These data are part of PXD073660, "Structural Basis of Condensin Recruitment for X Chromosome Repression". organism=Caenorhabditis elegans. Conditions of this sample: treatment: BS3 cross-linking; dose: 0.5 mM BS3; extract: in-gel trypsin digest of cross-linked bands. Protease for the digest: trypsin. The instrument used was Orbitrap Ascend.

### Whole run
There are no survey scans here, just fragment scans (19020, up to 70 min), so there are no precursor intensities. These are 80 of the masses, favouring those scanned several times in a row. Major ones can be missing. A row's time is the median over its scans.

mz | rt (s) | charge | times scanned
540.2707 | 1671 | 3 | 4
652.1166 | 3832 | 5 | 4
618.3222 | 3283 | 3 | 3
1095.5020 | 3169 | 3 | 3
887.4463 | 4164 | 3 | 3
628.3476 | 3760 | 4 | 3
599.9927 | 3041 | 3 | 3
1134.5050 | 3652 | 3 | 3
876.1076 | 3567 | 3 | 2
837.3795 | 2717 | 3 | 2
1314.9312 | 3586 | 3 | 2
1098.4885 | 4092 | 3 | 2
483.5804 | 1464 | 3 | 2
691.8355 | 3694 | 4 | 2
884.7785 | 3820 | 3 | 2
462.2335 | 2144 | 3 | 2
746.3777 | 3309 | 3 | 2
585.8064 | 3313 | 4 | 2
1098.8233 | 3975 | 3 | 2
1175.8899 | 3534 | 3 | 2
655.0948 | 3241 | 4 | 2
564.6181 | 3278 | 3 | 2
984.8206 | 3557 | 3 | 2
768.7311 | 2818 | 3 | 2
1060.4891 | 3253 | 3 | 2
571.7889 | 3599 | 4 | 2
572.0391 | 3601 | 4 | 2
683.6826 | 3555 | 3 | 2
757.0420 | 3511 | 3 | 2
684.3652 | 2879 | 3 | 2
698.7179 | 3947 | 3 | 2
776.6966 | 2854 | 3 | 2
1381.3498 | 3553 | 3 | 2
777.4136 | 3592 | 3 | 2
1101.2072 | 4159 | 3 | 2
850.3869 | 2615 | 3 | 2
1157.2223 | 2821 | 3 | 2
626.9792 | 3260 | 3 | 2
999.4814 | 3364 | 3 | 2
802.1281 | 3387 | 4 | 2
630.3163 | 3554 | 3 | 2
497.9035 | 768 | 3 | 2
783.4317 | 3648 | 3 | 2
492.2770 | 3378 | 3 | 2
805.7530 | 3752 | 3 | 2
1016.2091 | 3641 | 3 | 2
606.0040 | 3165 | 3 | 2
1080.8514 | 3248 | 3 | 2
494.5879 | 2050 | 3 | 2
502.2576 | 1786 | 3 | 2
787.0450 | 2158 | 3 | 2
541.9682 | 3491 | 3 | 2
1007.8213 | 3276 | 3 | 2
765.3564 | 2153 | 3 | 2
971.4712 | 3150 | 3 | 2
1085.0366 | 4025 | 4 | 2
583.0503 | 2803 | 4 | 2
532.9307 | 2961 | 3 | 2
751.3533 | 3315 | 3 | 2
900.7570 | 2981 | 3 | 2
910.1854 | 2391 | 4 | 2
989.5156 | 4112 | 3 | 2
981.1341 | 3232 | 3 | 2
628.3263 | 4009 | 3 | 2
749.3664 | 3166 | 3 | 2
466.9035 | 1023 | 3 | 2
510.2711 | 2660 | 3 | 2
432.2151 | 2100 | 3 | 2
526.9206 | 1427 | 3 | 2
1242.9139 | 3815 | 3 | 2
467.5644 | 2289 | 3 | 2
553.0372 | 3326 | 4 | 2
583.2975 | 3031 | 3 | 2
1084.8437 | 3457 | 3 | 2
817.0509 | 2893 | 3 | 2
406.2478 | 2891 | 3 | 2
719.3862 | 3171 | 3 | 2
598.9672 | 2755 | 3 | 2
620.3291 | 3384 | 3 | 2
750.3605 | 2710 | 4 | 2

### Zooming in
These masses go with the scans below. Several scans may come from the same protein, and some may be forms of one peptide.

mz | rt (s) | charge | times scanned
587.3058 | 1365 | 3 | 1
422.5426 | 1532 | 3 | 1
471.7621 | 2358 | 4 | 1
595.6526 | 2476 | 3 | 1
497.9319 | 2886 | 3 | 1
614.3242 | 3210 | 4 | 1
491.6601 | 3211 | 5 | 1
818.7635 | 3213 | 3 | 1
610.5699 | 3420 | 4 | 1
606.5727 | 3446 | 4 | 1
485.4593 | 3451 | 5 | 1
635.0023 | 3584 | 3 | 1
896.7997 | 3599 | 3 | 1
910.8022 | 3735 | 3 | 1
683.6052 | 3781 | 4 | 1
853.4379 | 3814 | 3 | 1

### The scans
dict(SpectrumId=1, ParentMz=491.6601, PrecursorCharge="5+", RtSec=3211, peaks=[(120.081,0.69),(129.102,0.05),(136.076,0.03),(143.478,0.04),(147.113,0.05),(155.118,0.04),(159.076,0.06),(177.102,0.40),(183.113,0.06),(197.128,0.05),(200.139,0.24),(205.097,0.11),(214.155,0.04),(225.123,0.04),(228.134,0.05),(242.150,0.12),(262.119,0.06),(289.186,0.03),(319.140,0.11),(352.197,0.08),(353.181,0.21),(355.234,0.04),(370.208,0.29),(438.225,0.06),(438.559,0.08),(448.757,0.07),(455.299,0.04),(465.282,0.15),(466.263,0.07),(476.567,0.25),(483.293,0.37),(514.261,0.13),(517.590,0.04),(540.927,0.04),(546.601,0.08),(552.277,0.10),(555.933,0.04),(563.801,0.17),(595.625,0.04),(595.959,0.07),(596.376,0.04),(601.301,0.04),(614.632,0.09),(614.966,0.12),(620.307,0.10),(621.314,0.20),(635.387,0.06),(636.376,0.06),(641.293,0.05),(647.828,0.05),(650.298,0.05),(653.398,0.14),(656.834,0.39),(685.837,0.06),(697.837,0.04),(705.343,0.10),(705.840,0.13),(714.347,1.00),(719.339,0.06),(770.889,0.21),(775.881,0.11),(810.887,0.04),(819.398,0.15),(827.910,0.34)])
Leading candidate: QLQLLGFNIDADTEKREH[Carbamidomethyl]AAK
Confidence in the match: 30%
Alternative assignments: QLQLLGFNIDADTEK[Carbamidomethyl]REHAAK [30%]; QLQLLGFNIDADTEKRE[Carbamidomethyl]HAAK [10%]; something else [30%]
Protein: Mitotic chromosome and X-chromosome-associated protein mix-1 (mix-1, Q09591), if the peptide is right
Peak labels (first sequence): y1 = 147.113 | y3 = 289.186 | y7^2 = 448.757 | y9^2 = 563.801 | y10^2 = 621.314 | y11^2 = 656.834 | y11^3 = 438.225 | y12^2 = 714.347 | y12^3 = 476.567 | y13^2 = 770.889 | y13^3 = 514.261 | y14^2 = 827.910 | y14^3 = 552.277 | y15^3 = 601.301 | y16^3 = 620.307 | b2 = 242.150 | b3 = 370.208 | b4 = 483.293 | b5 = 596.376 | b6 = 653.398 | y1-H2O = 129.102 | y2-H2O = 200.139 | y11-H2O^2 = 647.828 | y12-H2O^2 = 705.343 | y12-NH3^2 = 705.840 | y14-NH3^2 = 819.398 | b2-NH3 = 225.123 | b3-H2O = 352.197 | b3-NH3 = 353.181 | b4-H2O = 465.282 | b4-NH3 = 466.263 | b6-H2O = 635.387 | b6-NH3 = 636.376 | a2 = 214.155 | a4 = 455.299 | int. GF-CO = 177.102 | int. GF = 205.097 | int. NI = 228.134 | int. FN = 262.119 | int. GFN = 319.140 | int. LQL = 355.234 | F immonium = 120.081 | y11^3 13C = 438.559

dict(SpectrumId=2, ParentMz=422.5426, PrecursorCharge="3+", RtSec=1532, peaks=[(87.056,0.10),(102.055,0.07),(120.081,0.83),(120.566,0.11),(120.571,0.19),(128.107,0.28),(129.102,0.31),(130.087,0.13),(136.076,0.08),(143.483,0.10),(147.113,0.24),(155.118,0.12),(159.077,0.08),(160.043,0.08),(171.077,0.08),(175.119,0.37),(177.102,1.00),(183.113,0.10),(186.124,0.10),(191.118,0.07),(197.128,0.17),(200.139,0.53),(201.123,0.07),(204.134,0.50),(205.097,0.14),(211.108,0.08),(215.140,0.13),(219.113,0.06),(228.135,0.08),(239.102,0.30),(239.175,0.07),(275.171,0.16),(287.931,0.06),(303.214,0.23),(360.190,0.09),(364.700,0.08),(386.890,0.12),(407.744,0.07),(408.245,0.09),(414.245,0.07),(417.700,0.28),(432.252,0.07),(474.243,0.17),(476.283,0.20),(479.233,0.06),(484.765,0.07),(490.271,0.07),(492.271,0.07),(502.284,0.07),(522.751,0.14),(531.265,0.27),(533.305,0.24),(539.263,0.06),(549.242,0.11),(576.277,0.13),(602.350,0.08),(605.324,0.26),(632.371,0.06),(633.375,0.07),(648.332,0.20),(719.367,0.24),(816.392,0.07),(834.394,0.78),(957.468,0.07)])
Leading candidate: GFNIDADTEKR
Confidence in the match: 99%
Protein: Mitotic chromosome and X-chromosome-associated protein mix-1 (mix-1, Q09591)
Peak labels: y1 = 175.119 | y2 = 303.214 | y3 = 432.252 | y4 = 533.305 | y5 = 648.332 | y6 = 719.367 | y6^2 = 360.190 | y7 = 834.394 | y7^2 = 417.700 | y8^2 = 474.243 | y9^2 = 531.265 | b2 = 205.097 | y3-H2O = 414.245 | y7-H2O = 816.392 | y9-NH3^2 = 522.751 | a2 = 177.102 | int. NI-CO = 200.139 | int. NI = 228.135 | N immonium = 87.056 | E immonium = 102.055 | F immonium = 120.081

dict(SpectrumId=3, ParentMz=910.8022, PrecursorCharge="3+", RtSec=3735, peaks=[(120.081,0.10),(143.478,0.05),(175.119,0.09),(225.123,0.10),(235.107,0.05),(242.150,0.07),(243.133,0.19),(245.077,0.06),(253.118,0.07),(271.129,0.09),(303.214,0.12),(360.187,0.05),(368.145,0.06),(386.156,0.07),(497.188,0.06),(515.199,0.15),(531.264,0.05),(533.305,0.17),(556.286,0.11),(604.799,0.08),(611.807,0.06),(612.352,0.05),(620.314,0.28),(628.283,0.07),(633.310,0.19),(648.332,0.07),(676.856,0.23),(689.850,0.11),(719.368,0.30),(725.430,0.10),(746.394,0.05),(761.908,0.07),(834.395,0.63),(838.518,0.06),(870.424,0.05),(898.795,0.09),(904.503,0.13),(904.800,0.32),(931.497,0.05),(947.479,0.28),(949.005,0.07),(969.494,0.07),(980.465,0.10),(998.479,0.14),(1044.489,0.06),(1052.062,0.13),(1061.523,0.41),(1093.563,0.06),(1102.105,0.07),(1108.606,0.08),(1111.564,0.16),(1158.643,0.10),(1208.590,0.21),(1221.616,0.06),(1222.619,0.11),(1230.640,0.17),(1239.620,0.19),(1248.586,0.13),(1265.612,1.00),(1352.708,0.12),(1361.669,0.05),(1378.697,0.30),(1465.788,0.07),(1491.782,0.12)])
Leading candidate: [Acetyl]-EVDEINKQLQLLGFNIDADTEKR
Confidence in the match: 30%
Alternative assignments: something else [70%]
Protein: Mitotic chromosome and X-chromosome-associated protein mix-1 (mix-1, Q09591), if the peptide is right
Peak labels: y1 = 175.119 | y2 = 303.214 | y4 = 533.305 | y5 = 648.332 | y6 = 719.368 | y6^2 = 360.187 | y7 = 834.395 | y8 = 947.479 | y9 = 1061.523 | y9^2 = 531.264 | y10 = 1208.590 | y10^2 = 604.799 | y11 = 1265.612 | y11^2 = 633.310 | y12 = 1378.697 | y12^2 = 689.850 | y13 = 1491.782 | y13^2 = 746.394 | y18^2 = 1052.062 | y19^2 = 1108.606 | y21^2 = 1230.640 | b2 = 271.129 | b3 = 386.156 | b4 = 515.199 | b5 = 628.283 | b7 = 870.424 | b8 = 998.479 | b9 = 1111.564 | b9^2 = 556.286 | b10 = 1239.620 | b10^2 = 620.314 | b11 = 1352.708 | b11^2 = 676.856 | b12 = 1465.788 | b13^2 = 761.908 | b16^2 = 949.005 | y9-NH3 = 1044.489 | y11-NH3 = 1248.586 | y12-NH3 = 1361.669 | b2-H2O = 253.118 | b3-H2O = 368.145 | b4-H2O = 497.188 | b8-H2O = 980.465 | b10-H2O = 1221.616 | b10-NH3^2 = 611.807 | a2 = 243.133 | parent-H2O^3 = 904.800 | int. QL = 242.150 | int. DE = 245.077 | F immonium = 120.081

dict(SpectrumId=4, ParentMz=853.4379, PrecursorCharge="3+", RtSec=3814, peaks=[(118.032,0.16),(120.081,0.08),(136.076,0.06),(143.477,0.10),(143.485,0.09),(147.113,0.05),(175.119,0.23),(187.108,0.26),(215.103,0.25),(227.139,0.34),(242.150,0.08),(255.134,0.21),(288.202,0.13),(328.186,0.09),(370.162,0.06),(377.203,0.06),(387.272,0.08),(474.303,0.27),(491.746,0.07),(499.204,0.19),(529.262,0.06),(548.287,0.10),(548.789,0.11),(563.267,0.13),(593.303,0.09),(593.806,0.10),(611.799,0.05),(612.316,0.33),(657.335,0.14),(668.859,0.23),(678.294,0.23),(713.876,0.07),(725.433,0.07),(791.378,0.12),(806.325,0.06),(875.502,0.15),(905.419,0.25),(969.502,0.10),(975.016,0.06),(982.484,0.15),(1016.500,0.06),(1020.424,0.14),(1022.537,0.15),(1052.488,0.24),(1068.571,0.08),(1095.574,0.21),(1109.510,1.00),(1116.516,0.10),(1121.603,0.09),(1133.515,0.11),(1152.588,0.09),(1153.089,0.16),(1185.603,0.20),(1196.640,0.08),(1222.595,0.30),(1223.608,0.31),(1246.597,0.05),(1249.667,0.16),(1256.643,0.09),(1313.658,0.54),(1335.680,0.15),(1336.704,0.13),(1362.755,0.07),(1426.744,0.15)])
Leading candidate: [Delta:H(2)C(2)]-EVDEINKQLQLLGFNIDADTEK
Confidence in the match: 90%
Protein: Mitotic chromosome and X-chromosome-associated protein mix-1 (mix-1, Q09591)
Peak labels: y1 = 147.113 | y3 = 377.203 | y5 = 563.267 | y6 = 678.294 | y7 = 791.378 | y8 = 905.419 | y9 = 1052.488 | y10 = 1109.510 | y11 = 1222.595 | y11^2 = 611.799 | y12 = 1335.680 | y20^2 = 1152.588 | b2 = 255.134 | b3 = 370.162 | b4 = 499.204 | b8 = 982.484 | b8^2 = 491.746 | b9 = 1095.574 | b9^2 = 548.287 | b10^2 = 612.316 | b11 = 1336.704 | b11^2 = 668.859 | a2 = 227.139 | int. VD-CO = 187.108 | int. VD = 215.103 | int. QL = 242.150 | F immonium = 120.081 | b9^2 13C = 548.789 | y20^2 13C = 1153.089 | y11 13C = 1223.608

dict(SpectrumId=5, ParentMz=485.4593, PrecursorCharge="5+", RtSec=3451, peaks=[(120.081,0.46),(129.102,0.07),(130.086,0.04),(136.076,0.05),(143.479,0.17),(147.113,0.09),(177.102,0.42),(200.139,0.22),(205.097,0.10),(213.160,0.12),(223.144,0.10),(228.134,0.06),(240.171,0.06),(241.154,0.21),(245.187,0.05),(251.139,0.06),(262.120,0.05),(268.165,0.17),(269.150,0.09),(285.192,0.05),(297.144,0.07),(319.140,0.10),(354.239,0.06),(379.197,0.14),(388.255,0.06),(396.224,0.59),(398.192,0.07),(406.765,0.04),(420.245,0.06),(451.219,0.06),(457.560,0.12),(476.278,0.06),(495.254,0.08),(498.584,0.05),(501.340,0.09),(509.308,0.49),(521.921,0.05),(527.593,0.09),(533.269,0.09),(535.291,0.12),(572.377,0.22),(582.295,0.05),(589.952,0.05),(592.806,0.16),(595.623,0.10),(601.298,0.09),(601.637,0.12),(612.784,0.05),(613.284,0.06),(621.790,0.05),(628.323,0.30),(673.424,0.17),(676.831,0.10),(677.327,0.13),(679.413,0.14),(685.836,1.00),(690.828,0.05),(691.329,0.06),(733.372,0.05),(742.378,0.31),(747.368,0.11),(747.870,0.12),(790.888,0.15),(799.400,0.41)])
Leading candidate: [Delta:H(2)C(2)]-QLQLLGFNIDADTEKREHAAK
Confidence in the match: 90%
Protein: Mitotic chromosome and X-chromosome-associated protein mix-1 (mix-1, Q09591)
Peak labels: y1 = 147.113 | y7^2 = 420.245 | y9^2 = 535.291 | y10^2 = 592.806 | y11^2 = 628.323 | y12^2 = 685.836 | y12^3 = 457.560 | y13^2 = 742.378 | y13^3 = 495.254 | y14^2 = 799.400 | y14^3 = 533.269 | y15^3 = 582.295 | y16^3 = 601.298 | b2 = 268.165 | b3 = 396.224 | b4 = 509.308 | b6 = 679.413 | y1-H2O = 129.102 | y1-NH3 = 130.086 | y2-H2O = 200.139 | y12-H2O^2 = 676.831 | y12-NH3^2 = 677.327 | y13-H2O^2 = 733.372 | y14-NH3^2 = 790.888 | b2-NH3 = 251.139 | b3-NH3 = 379.197 | a2 = 240.171 | int. GF-CO = 177.102 | int. GF = 205.097 | int. NI = 228.134 | int. FN = 262.120 | int. GFN = 319.140 | F immonium = 120.081 | y16^3 13C = 601.637

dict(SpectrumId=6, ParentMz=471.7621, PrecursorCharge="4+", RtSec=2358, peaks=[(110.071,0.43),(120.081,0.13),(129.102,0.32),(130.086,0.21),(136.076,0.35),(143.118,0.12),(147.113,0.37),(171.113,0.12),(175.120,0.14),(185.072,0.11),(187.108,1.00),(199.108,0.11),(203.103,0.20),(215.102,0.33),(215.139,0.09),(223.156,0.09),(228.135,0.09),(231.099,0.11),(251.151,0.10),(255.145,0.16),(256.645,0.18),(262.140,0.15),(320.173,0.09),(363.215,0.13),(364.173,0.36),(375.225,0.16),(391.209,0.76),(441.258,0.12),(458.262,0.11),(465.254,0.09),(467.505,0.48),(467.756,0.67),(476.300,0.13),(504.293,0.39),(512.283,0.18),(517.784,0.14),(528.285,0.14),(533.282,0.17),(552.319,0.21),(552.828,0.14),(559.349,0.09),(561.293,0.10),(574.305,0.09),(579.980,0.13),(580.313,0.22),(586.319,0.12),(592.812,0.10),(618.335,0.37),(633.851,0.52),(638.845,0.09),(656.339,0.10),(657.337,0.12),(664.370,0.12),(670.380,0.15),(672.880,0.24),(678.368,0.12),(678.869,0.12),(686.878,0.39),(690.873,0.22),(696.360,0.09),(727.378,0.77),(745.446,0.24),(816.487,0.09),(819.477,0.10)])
Leading candidate: RYALNYQRPPLHIDK
Confidence in the match: 99%
Protein: Mitotic chromosome and X-chromosome-associated protein mix-1 (mix-1, Q09591)
Peak labels: y1 = 147.113 | y2 = 262.140 | y3 = 375.225 | y4 = 512.283 | y4^2 = 256.645 | y7 = 819.477 | y9^2 = 552.319 | y10^2 = 633.851 | y11^2 = 690.873 | b2 = 320.173 | b3 = 391.209 | b4 = 504.293 | b5 = 618.335 | b8^2 = 533.282 | b11^2 = 686.878 | b14^3 = 579.980 | y1-H2O = 129.102 | y1-NH3 = 130.086 | b11-NH3^2 = 678.368 | a3 = 363.215 | a4 = 476.300 | parent-NH3^4 = 467.505 | int. LH-CO = 223.156 | int. LN = 228.135 | int. LH = 251.151 | H immonium = 110.071 | Y immonium = 136.076 | parent-NH3^4 13C = 467.756 | b14^3 13C = 580.313 | b11-NH3^2 13C = 678.869

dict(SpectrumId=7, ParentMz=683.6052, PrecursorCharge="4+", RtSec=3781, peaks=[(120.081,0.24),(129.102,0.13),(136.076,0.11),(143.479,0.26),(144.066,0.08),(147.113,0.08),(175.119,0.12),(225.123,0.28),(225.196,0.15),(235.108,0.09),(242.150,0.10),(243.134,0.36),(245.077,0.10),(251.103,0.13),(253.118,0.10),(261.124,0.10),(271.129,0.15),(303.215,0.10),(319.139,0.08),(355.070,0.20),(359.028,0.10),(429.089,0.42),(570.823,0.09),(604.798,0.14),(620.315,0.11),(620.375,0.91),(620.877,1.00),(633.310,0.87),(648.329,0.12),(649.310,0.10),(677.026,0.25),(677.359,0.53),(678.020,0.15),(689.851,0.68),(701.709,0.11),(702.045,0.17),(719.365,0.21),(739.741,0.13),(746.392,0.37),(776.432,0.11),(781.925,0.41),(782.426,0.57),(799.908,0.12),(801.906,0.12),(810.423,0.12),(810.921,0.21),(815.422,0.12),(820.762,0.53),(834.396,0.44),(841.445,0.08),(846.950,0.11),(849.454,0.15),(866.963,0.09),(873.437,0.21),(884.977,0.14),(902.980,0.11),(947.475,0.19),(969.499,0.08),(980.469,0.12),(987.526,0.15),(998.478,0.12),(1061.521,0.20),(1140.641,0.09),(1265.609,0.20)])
Leading candidate: not identified

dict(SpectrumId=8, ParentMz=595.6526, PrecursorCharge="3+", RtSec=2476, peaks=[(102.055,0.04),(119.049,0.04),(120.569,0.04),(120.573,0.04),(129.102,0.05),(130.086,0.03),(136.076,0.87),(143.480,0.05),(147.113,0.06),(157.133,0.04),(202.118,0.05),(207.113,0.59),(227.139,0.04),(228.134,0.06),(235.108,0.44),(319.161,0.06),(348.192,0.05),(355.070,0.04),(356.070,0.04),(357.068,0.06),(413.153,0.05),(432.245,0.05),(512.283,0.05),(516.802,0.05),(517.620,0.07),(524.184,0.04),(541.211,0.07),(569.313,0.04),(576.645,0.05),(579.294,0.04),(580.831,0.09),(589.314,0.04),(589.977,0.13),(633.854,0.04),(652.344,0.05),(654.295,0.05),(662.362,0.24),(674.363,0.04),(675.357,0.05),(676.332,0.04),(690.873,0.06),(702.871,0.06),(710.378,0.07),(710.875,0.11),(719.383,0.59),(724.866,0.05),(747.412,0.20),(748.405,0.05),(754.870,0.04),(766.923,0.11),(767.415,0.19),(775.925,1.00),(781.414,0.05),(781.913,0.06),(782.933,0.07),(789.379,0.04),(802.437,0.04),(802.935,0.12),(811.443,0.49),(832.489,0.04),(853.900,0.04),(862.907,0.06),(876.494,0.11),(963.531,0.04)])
Leading candidate: YALNYQRPPLHID[Carbamidomethyl]K
Confidence in the match: 75%
Alternative assignments: something else [25%]
Protein: Mitotic chromosome and X-chromosome-associated protein mix-1 (mix-1, Q09591), if the peptide is right
Peak labels: y1 = 147.113 | y2 = 319.161 | y3 = 432.245 | y7 = 876.494 | y8^2 = 516.802 | y9^2 = 580.831 | y10^2 = 662.362 | y11^2 = 719.383 | y12^2 = 775.925 | y12^3 = 517.620 | y13^2 = 811.443 | b2 = 235.108 | b3 = 348.192 | y1-H2O = 129.102 | y1-NH3 = 130.086 | y11-H2O^2 = 710.378 | y11-NH3^2 = 710.875 | y12-H2O^2 = 766.923 | y12-NH3^2 = 767.415 | y13-H2O^2 = 802.437 | y13-NH3^2 = 802.935 | a2 = 207.113 | parent-NH3^3 = 589.977 | int. LN = 228.134 | Y immonium = 136.076

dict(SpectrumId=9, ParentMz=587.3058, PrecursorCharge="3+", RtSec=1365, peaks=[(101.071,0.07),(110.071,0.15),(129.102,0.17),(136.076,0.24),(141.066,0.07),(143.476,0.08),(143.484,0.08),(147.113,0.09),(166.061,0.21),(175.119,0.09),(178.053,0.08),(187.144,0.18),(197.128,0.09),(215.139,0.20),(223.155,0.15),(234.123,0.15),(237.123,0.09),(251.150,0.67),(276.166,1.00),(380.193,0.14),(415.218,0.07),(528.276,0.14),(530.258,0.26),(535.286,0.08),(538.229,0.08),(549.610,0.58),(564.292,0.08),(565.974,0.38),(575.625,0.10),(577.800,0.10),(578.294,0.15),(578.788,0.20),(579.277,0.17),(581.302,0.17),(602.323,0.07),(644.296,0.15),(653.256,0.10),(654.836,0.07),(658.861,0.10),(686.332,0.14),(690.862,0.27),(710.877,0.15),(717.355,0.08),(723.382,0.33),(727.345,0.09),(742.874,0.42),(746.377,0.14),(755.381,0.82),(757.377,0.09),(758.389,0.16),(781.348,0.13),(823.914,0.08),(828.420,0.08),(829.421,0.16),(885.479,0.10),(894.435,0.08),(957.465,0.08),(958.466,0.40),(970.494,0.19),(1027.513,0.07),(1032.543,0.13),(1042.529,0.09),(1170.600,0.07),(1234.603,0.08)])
Leading candidate: LHESITK[Carbamidomethyl]LKDM[Oxidation]DTR
Confidence in the match: 70%
Alternative assignments: something else [30%]
Protein: Mitotic chromosome and X-chromosome-associated protein mix-1 (mix-1, Q09591), if the peptide is right
Peak labels: y1 = 175.119 | y2 = 276.166 | y4 = 538.229 | y5 = 653.256 | y6 = 781.348 | y7 = 894.435 | y11^2 = 690.862 | y12^2 = 755.381 | y13^2 = 823.914 | y13^3 = 549.610 | b2 = 251.150 | b3 = 380.193 | b12^2 = 742.874 | y6-CH4SO = 717.355 | y11-CH4SO^2 = 658.861 | y12-CH4SO^2 = 723.382 | y12-H2O^2 = 746.377 | a2 = 223.155 | parent-CH4SO^3 = 565.974 | parent-H2O^3 = 581.302 | H immonium = 110.071

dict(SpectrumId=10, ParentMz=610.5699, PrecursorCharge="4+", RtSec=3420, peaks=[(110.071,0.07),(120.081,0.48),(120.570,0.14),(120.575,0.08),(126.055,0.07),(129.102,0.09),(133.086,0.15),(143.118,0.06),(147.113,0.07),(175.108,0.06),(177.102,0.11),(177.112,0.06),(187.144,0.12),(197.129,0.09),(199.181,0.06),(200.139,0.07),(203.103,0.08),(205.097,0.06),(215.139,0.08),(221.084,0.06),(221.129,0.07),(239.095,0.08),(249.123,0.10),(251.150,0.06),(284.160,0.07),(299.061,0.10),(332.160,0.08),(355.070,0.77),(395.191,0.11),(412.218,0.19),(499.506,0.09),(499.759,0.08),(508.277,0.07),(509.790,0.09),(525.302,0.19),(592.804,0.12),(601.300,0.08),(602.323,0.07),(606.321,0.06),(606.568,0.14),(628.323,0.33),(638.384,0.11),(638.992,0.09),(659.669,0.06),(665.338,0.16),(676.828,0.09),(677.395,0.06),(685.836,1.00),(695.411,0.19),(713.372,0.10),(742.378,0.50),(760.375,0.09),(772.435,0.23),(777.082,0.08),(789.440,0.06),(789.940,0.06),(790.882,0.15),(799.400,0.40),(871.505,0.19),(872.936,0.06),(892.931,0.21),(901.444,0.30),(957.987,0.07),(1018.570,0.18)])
Compared with scan 5, the neutral mass is about 15.99 Da heavier. Recurring here: that scan's y1, y10^2, y11^2, y12^2, y13^2, y14^2 and y16^3. Moved by the same mass: that scan's b2 to 284.160, b3 to 412.218, b4 to 525.302, b6 to 695.411.
Leading candidate: [Acetyl]-QLQLLGFNIDADTEKREHAAK
Confidence in the match: 80%
Alternative assignments: something else [20%]
Protein: Mitotic chromosome and X-chromosome-associated protein mix-1 (mix-1, Q09591), if the peptide is right
Peak labels: y1 = 147.113 | y10^2 = 592.804 | y11^2 = 628.323 | y12^2 = 685.836 | y13^2 = 742.378 | y14^2 = 799.400 | y15^2 = 872.936 | y16^2 = 901.444 | y16^3 = 601.300 | y17^2 = 957.987 | y17^3 = 638.992 | b2 = 284.160 | b3 = 412.218 | b4 = 525.302 | b5 = 638.384 | b6 = 695.411 | y1-H2O = 129.102 | y2-H2O = 200.139 | y12-H2O^2 = 676.828 | y14-NH3^2 = 790.882 | y16-NH3^2 = 892.931 | b3-NH3 = 395.191 | b4-NH3 = 508.277 | b6-H2O = 677.395 | int. GF-CO = 177.102 | int. GF = 205.097 | H immonium = 110.071 | F immonium = 120.081

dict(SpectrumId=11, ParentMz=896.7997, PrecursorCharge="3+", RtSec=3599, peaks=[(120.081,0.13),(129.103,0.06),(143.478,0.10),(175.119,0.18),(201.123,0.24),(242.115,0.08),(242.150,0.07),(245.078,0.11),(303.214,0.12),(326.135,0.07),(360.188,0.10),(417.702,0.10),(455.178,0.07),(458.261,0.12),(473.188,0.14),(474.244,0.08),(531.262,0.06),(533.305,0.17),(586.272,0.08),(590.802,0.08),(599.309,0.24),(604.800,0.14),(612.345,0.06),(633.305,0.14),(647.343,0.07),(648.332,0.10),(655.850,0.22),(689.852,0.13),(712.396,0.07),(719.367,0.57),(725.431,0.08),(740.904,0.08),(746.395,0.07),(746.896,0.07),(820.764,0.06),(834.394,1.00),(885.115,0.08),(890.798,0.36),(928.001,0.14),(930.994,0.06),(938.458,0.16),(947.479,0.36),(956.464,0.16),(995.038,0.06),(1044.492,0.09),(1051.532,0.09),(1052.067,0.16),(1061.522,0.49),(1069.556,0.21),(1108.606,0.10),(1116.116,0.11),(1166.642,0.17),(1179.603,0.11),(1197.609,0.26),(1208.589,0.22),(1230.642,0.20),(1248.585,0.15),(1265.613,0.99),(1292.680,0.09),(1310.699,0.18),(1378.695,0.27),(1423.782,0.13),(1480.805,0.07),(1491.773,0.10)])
Compared with scan 2, this peptide measures about 1422.77 Da heavier. Recurring here: scan 2's y4, y5, y6, y6^2, y7, y7^2, y8^2 and y9^2.
Leading candidate: EVDEINKQLQLLGFNIDADTEKR
Confidence in the match: 99%
Protein: Mitotic chromosome and X-chromosome-associated protein mix-1 (mix-1, Q09591)
Peak labels: y1 = 175.119 | y2 = 303.214 | y4 = 533.305 | y5 = 648.332 | y6 = 719.367 | y6^2 = 360.188 | y7 = 834.394 | y7^2 = 417.702 | y8 = 947.479 | y8^2 = 474.244 | y9 = 1061.522 | y9^2 = 531.262 | y10 = 1208.589 | y10^2 = 604.800 | y11 = 1265.613 | y11^2 = 633.305 | y12 = 1378.695 | y12^2 = 689.852 | y13 = 1491.773 | y13^2 = 746.395 | y16^2 = 930.994 | y17^2 = 995.038 | y18^2 = 1052.067 | y19^2 = 1108.606 | y21^2 = 1230.642 | y21^3 = 820.764 | b4 = 473.188 | b5 = 586.272 | b8 = 956.464 | b9 = 1069.556 | b10 = 1197.609 | b10^2 = 599.309 | b11 = 1310.699 | b11^2 = 655.850 | b12 = 1423.782 | b12^2 = 712.396 | b13 = 1480.805 | b13^2 = 740.904 | b16^2 = 928.001 | y9-NH3 = 1044.492 | y11-NH3 = 1248.585 | b3-H2O = 326.135 | b4-H2O = 455.178 | b8-H2O = 938.458 | b9-H2O = 1051.532 | b10-H2O = 1179.603 | b10-NH3^2 = 590.802 | b11-H2O = 1292.680 | b11-NH3^2 = 647.343 | a2 = 201.123 | parent-H2O^3 = 890.798 | int. QL = 242.150 | int. DE = 245.078 | F immonium = 120.081 | y13^2 13C = 746.896

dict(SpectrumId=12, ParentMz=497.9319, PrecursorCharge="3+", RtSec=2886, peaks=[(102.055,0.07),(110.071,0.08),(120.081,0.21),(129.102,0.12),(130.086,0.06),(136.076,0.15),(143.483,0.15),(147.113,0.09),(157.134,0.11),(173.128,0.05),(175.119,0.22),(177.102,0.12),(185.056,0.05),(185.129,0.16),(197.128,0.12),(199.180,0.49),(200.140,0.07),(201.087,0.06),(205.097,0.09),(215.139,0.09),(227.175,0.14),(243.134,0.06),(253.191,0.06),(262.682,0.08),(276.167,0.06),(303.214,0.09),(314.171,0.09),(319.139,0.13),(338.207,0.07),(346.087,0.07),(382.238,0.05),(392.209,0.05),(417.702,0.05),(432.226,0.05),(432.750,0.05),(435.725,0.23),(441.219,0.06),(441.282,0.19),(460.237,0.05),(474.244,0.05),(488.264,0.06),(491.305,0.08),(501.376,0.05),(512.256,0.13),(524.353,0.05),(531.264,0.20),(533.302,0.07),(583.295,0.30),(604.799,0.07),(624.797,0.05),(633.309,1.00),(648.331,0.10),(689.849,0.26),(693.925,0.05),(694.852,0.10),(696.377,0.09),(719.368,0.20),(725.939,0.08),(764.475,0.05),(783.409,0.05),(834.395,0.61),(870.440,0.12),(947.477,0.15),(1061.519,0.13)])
Compared with scan 2, this peptide measures about 226.17 Da heavier. Shared peaks include that scan's y2, y4, y5, y6, y7, y7^2, y8^2 and y9^2.
Leading candidate: LLGFNIDADTEKR
Confidence in the match: 99%
Protein: Mitotic chromosome and X-chromosome-associated protein mix-1 (mix-1, Q09591)
Peak labels: y1 = 175.119 | y2 = 303.214 | y4 = 533.302 | y5 = 648.331 | y6 = 719.368 | y7 = 834.395 | y7^2 = 417.702 | y8 = 947.477 | y8^2 = 474.244 | y9 = 1061.519 | y9^2 = 531.264 | y10^2 = 604.799 | y11^2 = 633.309 | y12^2 = 689.849 | y12^3 = 460.237 | b2 = 227.175 | y11-NH3^2 = 624.797 | a2 = 199.180 | int. GF-CO = 177.102 | int. GF = 205.097 | int. GFN = 319.139 | int. LGFN = 432.226 | E immonium = 102.055 | F immonium = 120.081

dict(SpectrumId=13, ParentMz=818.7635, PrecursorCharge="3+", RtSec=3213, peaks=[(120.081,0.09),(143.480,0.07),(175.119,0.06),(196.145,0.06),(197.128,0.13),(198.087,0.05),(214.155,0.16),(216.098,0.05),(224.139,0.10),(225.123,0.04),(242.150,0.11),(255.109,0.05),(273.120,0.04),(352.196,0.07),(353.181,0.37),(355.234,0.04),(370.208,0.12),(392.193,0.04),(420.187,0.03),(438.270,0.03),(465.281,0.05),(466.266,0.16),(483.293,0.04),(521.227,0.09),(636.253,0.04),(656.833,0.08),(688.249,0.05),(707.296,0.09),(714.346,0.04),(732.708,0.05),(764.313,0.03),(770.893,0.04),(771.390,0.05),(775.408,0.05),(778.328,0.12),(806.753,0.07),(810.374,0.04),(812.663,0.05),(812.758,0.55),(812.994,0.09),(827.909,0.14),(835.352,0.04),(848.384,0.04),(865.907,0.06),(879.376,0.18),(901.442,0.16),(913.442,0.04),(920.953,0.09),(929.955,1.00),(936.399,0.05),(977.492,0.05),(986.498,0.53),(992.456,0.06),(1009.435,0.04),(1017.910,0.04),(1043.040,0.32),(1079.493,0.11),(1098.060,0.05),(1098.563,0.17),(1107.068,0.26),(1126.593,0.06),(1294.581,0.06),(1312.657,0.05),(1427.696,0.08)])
Leading candidate: QLQLLGFNIDADTEKREH[Carbamidomethyl]AAK
Confidence in the match: 25%
Alternative assignments: QLQLLGFNIDADTEK[Carbamidomethyl]REHAAK [25%]; QLQLLGFNIDADTE[Carbamidomethyl]KREHAAK [10%]; QLQLLGFNIDADTEKRE[Carbamidomethyl]HAAK [10%]; something else [30%]
Protein: Mitotic chromosome and X-chromosome-associated protein mix-1 (mix-1, Q09591), if the peptide is right
Peak labels (first sequence): y9 = 1126.593 | y11 = 1312.657 | y11^2 = 656.833 | y12 = 1427.696 | y12^2 = 714.346 | y13^2 = 770.893 | y14^2 = 827.909 | y15^2 = 901.442 | y16^2 = 929.955 | y18^2 = 1043.040 | y19^2 = 1107.068 | b2 = 242.150 | b3 = 370.208 | b4 = 483.293 | y16-H2O^2 = 920.953 | y19-H2O^2 = 1098.060 | y19-NH3^2 = 1098.563 | b2-H2O = 224.139 | b2-NH3 = 225.123 | b3-H2O = 352.196 | b3-NH3 = 353.181 | b4-H2O = 465.281 | b4-NH3 = 466.266 | a2 = 214.155 | parent-H2O^3 = 812.758 | int. LQL = 355.234 | F immonium = 120.081 | y13^2 13C = 771.390

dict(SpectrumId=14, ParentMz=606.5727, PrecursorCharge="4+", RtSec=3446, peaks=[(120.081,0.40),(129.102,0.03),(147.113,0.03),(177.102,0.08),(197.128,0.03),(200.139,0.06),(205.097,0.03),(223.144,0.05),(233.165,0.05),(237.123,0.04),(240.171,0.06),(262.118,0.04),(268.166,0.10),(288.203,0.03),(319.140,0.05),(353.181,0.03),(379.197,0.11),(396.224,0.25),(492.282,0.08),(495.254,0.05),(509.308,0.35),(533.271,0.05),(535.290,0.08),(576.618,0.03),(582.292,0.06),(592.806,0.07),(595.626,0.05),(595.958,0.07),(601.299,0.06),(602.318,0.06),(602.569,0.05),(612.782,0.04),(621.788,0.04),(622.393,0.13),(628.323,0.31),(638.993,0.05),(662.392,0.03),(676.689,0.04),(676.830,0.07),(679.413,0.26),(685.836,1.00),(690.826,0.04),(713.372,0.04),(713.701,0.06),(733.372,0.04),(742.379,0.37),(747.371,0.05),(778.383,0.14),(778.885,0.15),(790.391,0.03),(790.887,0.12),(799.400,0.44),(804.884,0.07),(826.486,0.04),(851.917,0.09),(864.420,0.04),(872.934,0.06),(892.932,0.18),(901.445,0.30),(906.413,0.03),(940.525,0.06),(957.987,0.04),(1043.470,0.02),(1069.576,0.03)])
The same neutral mass as scan 5, at another charge and at about the same time. Shared peaks include that scan's y11^2, y12^2, y13^2, y13^3, y14^2, y14^3, y15^3 and y16^3.
Leading candidate: [Delta:H(2)C(2)]-QLQLLGFNIDADTEKREHAAK
Confidence in the match: 90%
Protein: Mitotic chromosome and X-chromosome-associated protein mix-1 (mix-1, Q09591)
Peak labels: y1 = 147.113 | y9 = 1069.576 | y9^2 = 535.290 | y10^2 = 592.806 | y11^2 = 628.323 | y12^2 = 685.836 | y13^2 = 742.379 | y13^3 = 495.254 | y14^2 = 799.400 | y14^3 = 533.271 | y15^2 = 872.934 | y15^3 = 582.292 | y16^2 = 901.445 | y16^3 = 601.299 | y17^2 = 957.987 | y17^3 = 638.993 | y18^3 = 676.689 | b2 = 268.166 | b3 = 396.224 | b4 = 509.308 | b5 = 622.393 | b6 = 679.413 | b7 = 826.486 | b8 = 940.525 | y1-H2O = 129.102 | y2-H2O = 200.139 | y12-H2O^2 = 676.830 | y13-H2O^2 = 733.372 | y14-H2O^2 = 790.391 | y14-NH3^2 = 790.887 | y15-NH3^2 = 864.420 | y16-NH3^2 = 892.932 | b3-NH3 = 379.197 | b4-NH3 = 492.282 | b6-NH3 = 662.392 | a2 = 240.171 | parent-NH3^4 = 602.318 | int. GF-CO = 177.102 | int. GF = 205.097 | int. FN = 262.118 | int. GFN = 319.140 | F immonium = 120.081 | parent-NH3^4 13C = 602.569

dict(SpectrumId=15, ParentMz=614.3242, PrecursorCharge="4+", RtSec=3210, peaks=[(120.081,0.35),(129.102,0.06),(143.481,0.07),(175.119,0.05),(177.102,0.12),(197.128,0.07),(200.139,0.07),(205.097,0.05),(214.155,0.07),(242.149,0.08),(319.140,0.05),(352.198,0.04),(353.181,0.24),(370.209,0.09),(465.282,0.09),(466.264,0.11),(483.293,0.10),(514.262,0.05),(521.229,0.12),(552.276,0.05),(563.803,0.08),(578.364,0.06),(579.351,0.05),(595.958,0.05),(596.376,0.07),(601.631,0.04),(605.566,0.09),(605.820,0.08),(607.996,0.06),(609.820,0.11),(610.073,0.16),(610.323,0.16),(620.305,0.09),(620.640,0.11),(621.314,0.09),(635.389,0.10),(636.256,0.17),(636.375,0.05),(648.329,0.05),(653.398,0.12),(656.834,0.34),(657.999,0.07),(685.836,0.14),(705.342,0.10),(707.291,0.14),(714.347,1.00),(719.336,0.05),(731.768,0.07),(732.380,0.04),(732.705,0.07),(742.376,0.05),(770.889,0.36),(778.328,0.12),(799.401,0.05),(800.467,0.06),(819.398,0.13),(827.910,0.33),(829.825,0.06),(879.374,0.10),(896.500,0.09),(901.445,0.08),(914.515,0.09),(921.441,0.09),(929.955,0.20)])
Leading candidate: QLQLLGFNIDADTEKREH[Carbamidomethyl]AAK
Confidence in the match: 25%
Alternative assignments: QLQLLGFNIDADTEK[Carbamidomethyl]REHAAK [25%]; QLQLLGFNIDADTEKRE[Carbamidomethyl]HAAK [10%]; QLQLLGFNIDADTE[Carbamidomethyl]KREHAAK [10%]; something else [30%]
Protein: Mitotic chromosome and X-chromosome-associated protein mix-1 (mix-1, Q09591), if the peptide is right
Peak labels (first sequence): y7 = 896.500 | y9^2 = 563.803 | y10^2 = 621.314 | y11^2 = 656.834 | y12^2 = 714.347 | y13^2 = 770.889 | y13^3 = 514.262 | y14^2 = 827.910 | y14^3 = 552.276 | y15^2 = 901.445 | y16^2 = 929.955 | y16^3 = 620.305 | b2 = 242.149 | b3 = 370.209 | b4 = 483.293 | b5 = 596.376 | b6 = 653.398 | b7 = 800.467 | b8 = 914.515 | y1-H2O = 129.102 | y2-H2O = 200.139 | y12-H2O^2 = 705.342 | y14-NH3^2 = 819.398 | y16-NH3^2 = 921.441 | b3-H2O = 352.198 | b3-NH3 = 353.181 | b4-H2O = 465.282 | b4-NH3 = 466.264 | b5-H2O = 578.364 | b5-NH3 = 579.351 | b6-H2O = 635.389 | b6-NH3 = 636.375 | a2 = 214.155 | parent-H2O^4 = 609.820 | parent-NH3^4 = 610.073 | int. GF-CO = 177.102 | int. GF = 205.097 | int. GFN = 319.140 | F immonium = 120.081 | parent-NH3^4 13C = 610.323 | y16^3 13C = 620.640

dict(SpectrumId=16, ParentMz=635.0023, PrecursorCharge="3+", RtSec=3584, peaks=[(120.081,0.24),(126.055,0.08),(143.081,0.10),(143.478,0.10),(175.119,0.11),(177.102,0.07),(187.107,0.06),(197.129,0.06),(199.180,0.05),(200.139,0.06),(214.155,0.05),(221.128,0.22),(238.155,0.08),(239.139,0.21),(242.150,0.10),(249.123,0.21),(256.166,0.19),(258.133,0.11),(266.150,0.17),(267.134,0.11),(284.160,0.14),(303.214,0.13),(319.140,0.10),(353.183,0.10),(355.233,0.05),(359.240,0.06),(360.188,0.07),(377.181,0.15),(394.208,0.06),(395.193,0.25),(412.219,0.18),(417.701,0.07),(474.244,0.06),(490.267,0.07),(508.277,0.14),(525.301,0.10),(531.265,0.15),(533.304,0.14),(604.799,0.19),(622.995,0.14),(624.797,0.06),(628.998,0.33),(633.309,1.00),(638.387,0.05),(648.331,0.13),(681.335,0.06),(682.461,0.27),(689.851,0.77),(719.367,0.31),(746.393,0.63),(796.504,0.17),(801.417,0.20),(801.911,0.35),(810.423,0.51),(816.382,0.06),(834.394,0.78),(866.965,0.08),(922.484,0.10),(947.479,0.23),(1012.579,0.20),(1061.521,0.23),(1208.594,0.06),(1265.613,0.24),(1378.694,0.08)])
Leading candidate: [Acetyl]-QLQLLGFNIDADTEKR
Confidence in the match: 45%
Alternative assignments: something else [55%]
Protein: Mitotic chromosome and X-chromosome-associated protein mix-1 (mix-1, Q09591), if the peptide is right
Peak labels: y1 = 175.119 | y2 = 303.214 | y4 = 533.304 | y5 = 648.331 | y6 = 719.367 | y6^2 = 360.188 | y7 = 834.394 | y7^2 = 417.701 | y8 = 947.479 | y8^2 = 474.244 | y9 = 1061.521 | y9^2 = 531.265 | y10 = 1208.594 | y10^2 = 604.799 | y11 = 1265.613 | y11^2 = 633.309 | y12 = 1378.694 | y12^2 = 689.851 | y13^2 = 746.393 | y14^2 = 810.423 | y15^2 = 866.965 | b2 = 284.160 | b3 = 412.219 | b4 = 525.301 | b5 = 638.387 | y7-H2O = 816.382 | y11-NH3^2 = 624.797 | y12-NH3^2 = 681.335 | y14-H2O^2 = 801.417 | y14-NH3^2 = 801.911 | b2-H2O = 266.150 | b2-NH3 = 267.134 | b3-H2O = 394.208 | b3-NH3 = 395.193 | b4-NH3 = 508.277 | a1 = 143.081 | a2 = 256.166 | parent-H2O^3 = 628.998 | int. LQ-CO = 214.155 | int. LQ = 242.150 | int. GFN = 319.140 | int. LQL = 355.233 | F immonium = 120.081

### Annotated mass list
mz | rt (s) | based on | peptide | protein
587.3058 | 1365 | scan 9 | LHESITK[Carbamidomethyl]LKDM[Oxidation]DTR (uncertain) | mix-1, if the peptide is right
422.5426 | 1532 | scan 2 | GFNIDADTEKR | mix-1
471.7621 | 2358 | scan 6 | RYALNYQRPPLHIDK | mix-1
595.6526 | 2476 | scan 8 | YALNYQRPPLHID[Carbamidomethyl]K (uncertain) | mix-1, if the peptide is right
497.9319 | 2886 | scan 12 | LLGFNIDADTEKR | mix-1
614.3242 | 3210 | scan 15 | QLQLLGFNIDADTEKREH[Carbamidomethyl]AAK (only a guess) | mix-1, if the peptide is right
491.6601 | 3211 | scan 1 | QLQLLGFNIDADTEKREH[Carbamidomethyl]AAK (only a guess) | mix-1, if the peptide is right
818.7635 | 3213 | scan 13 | QLQLLGFNIDADTEKREH[Carbamidomethyl]AAK (only a guess) | mix-1, if the peptide is right
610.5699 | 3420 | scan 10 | [Acetyl]-QLQLLGFNIDADTEKREHAAK (uncertain) | mix-1, if the peptide is right
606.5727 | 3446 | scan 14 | [Delta:H(2)C(2)]-QLQLLGFNIDADTEKREHAAK | mix-1
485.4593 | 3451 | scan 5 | [Delta:H(2)C(2)]-QLQLLGFNIDADTEKREHAAK | mix-1
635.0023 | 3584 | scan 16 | [Acetyl]-QLQLLGFNIDADTEKR (only a guess) | mix-1, if the peptide is right
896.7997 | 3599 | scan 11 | EVDEINKQLQLLGFNIDADTEKR | mix-1
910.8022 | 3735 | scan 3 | [Acetyl]-EVDEINKQLQLLGFNIDADTEKR (only a guess) | mix-1, if the peptide is right
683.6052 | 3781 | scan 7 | unassigned | -
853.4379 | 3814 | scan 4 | [Delta:H(2)C(2)]-EVDEINKQLQLLGFNIDADTEK | mix-1

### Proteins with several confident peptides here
- Scans 2, 4, 5, 6, 11, 12 and 14: 6 peptides of Mitotic chromosome and X-chromosome-associated protein mix-1 (mix-1, Q09591). These scans cover residues 456-483 and 506-520 of its 1244 residues. Scans 1, 3, 8, 9, 10, 13, 15 and 16 may belong here too.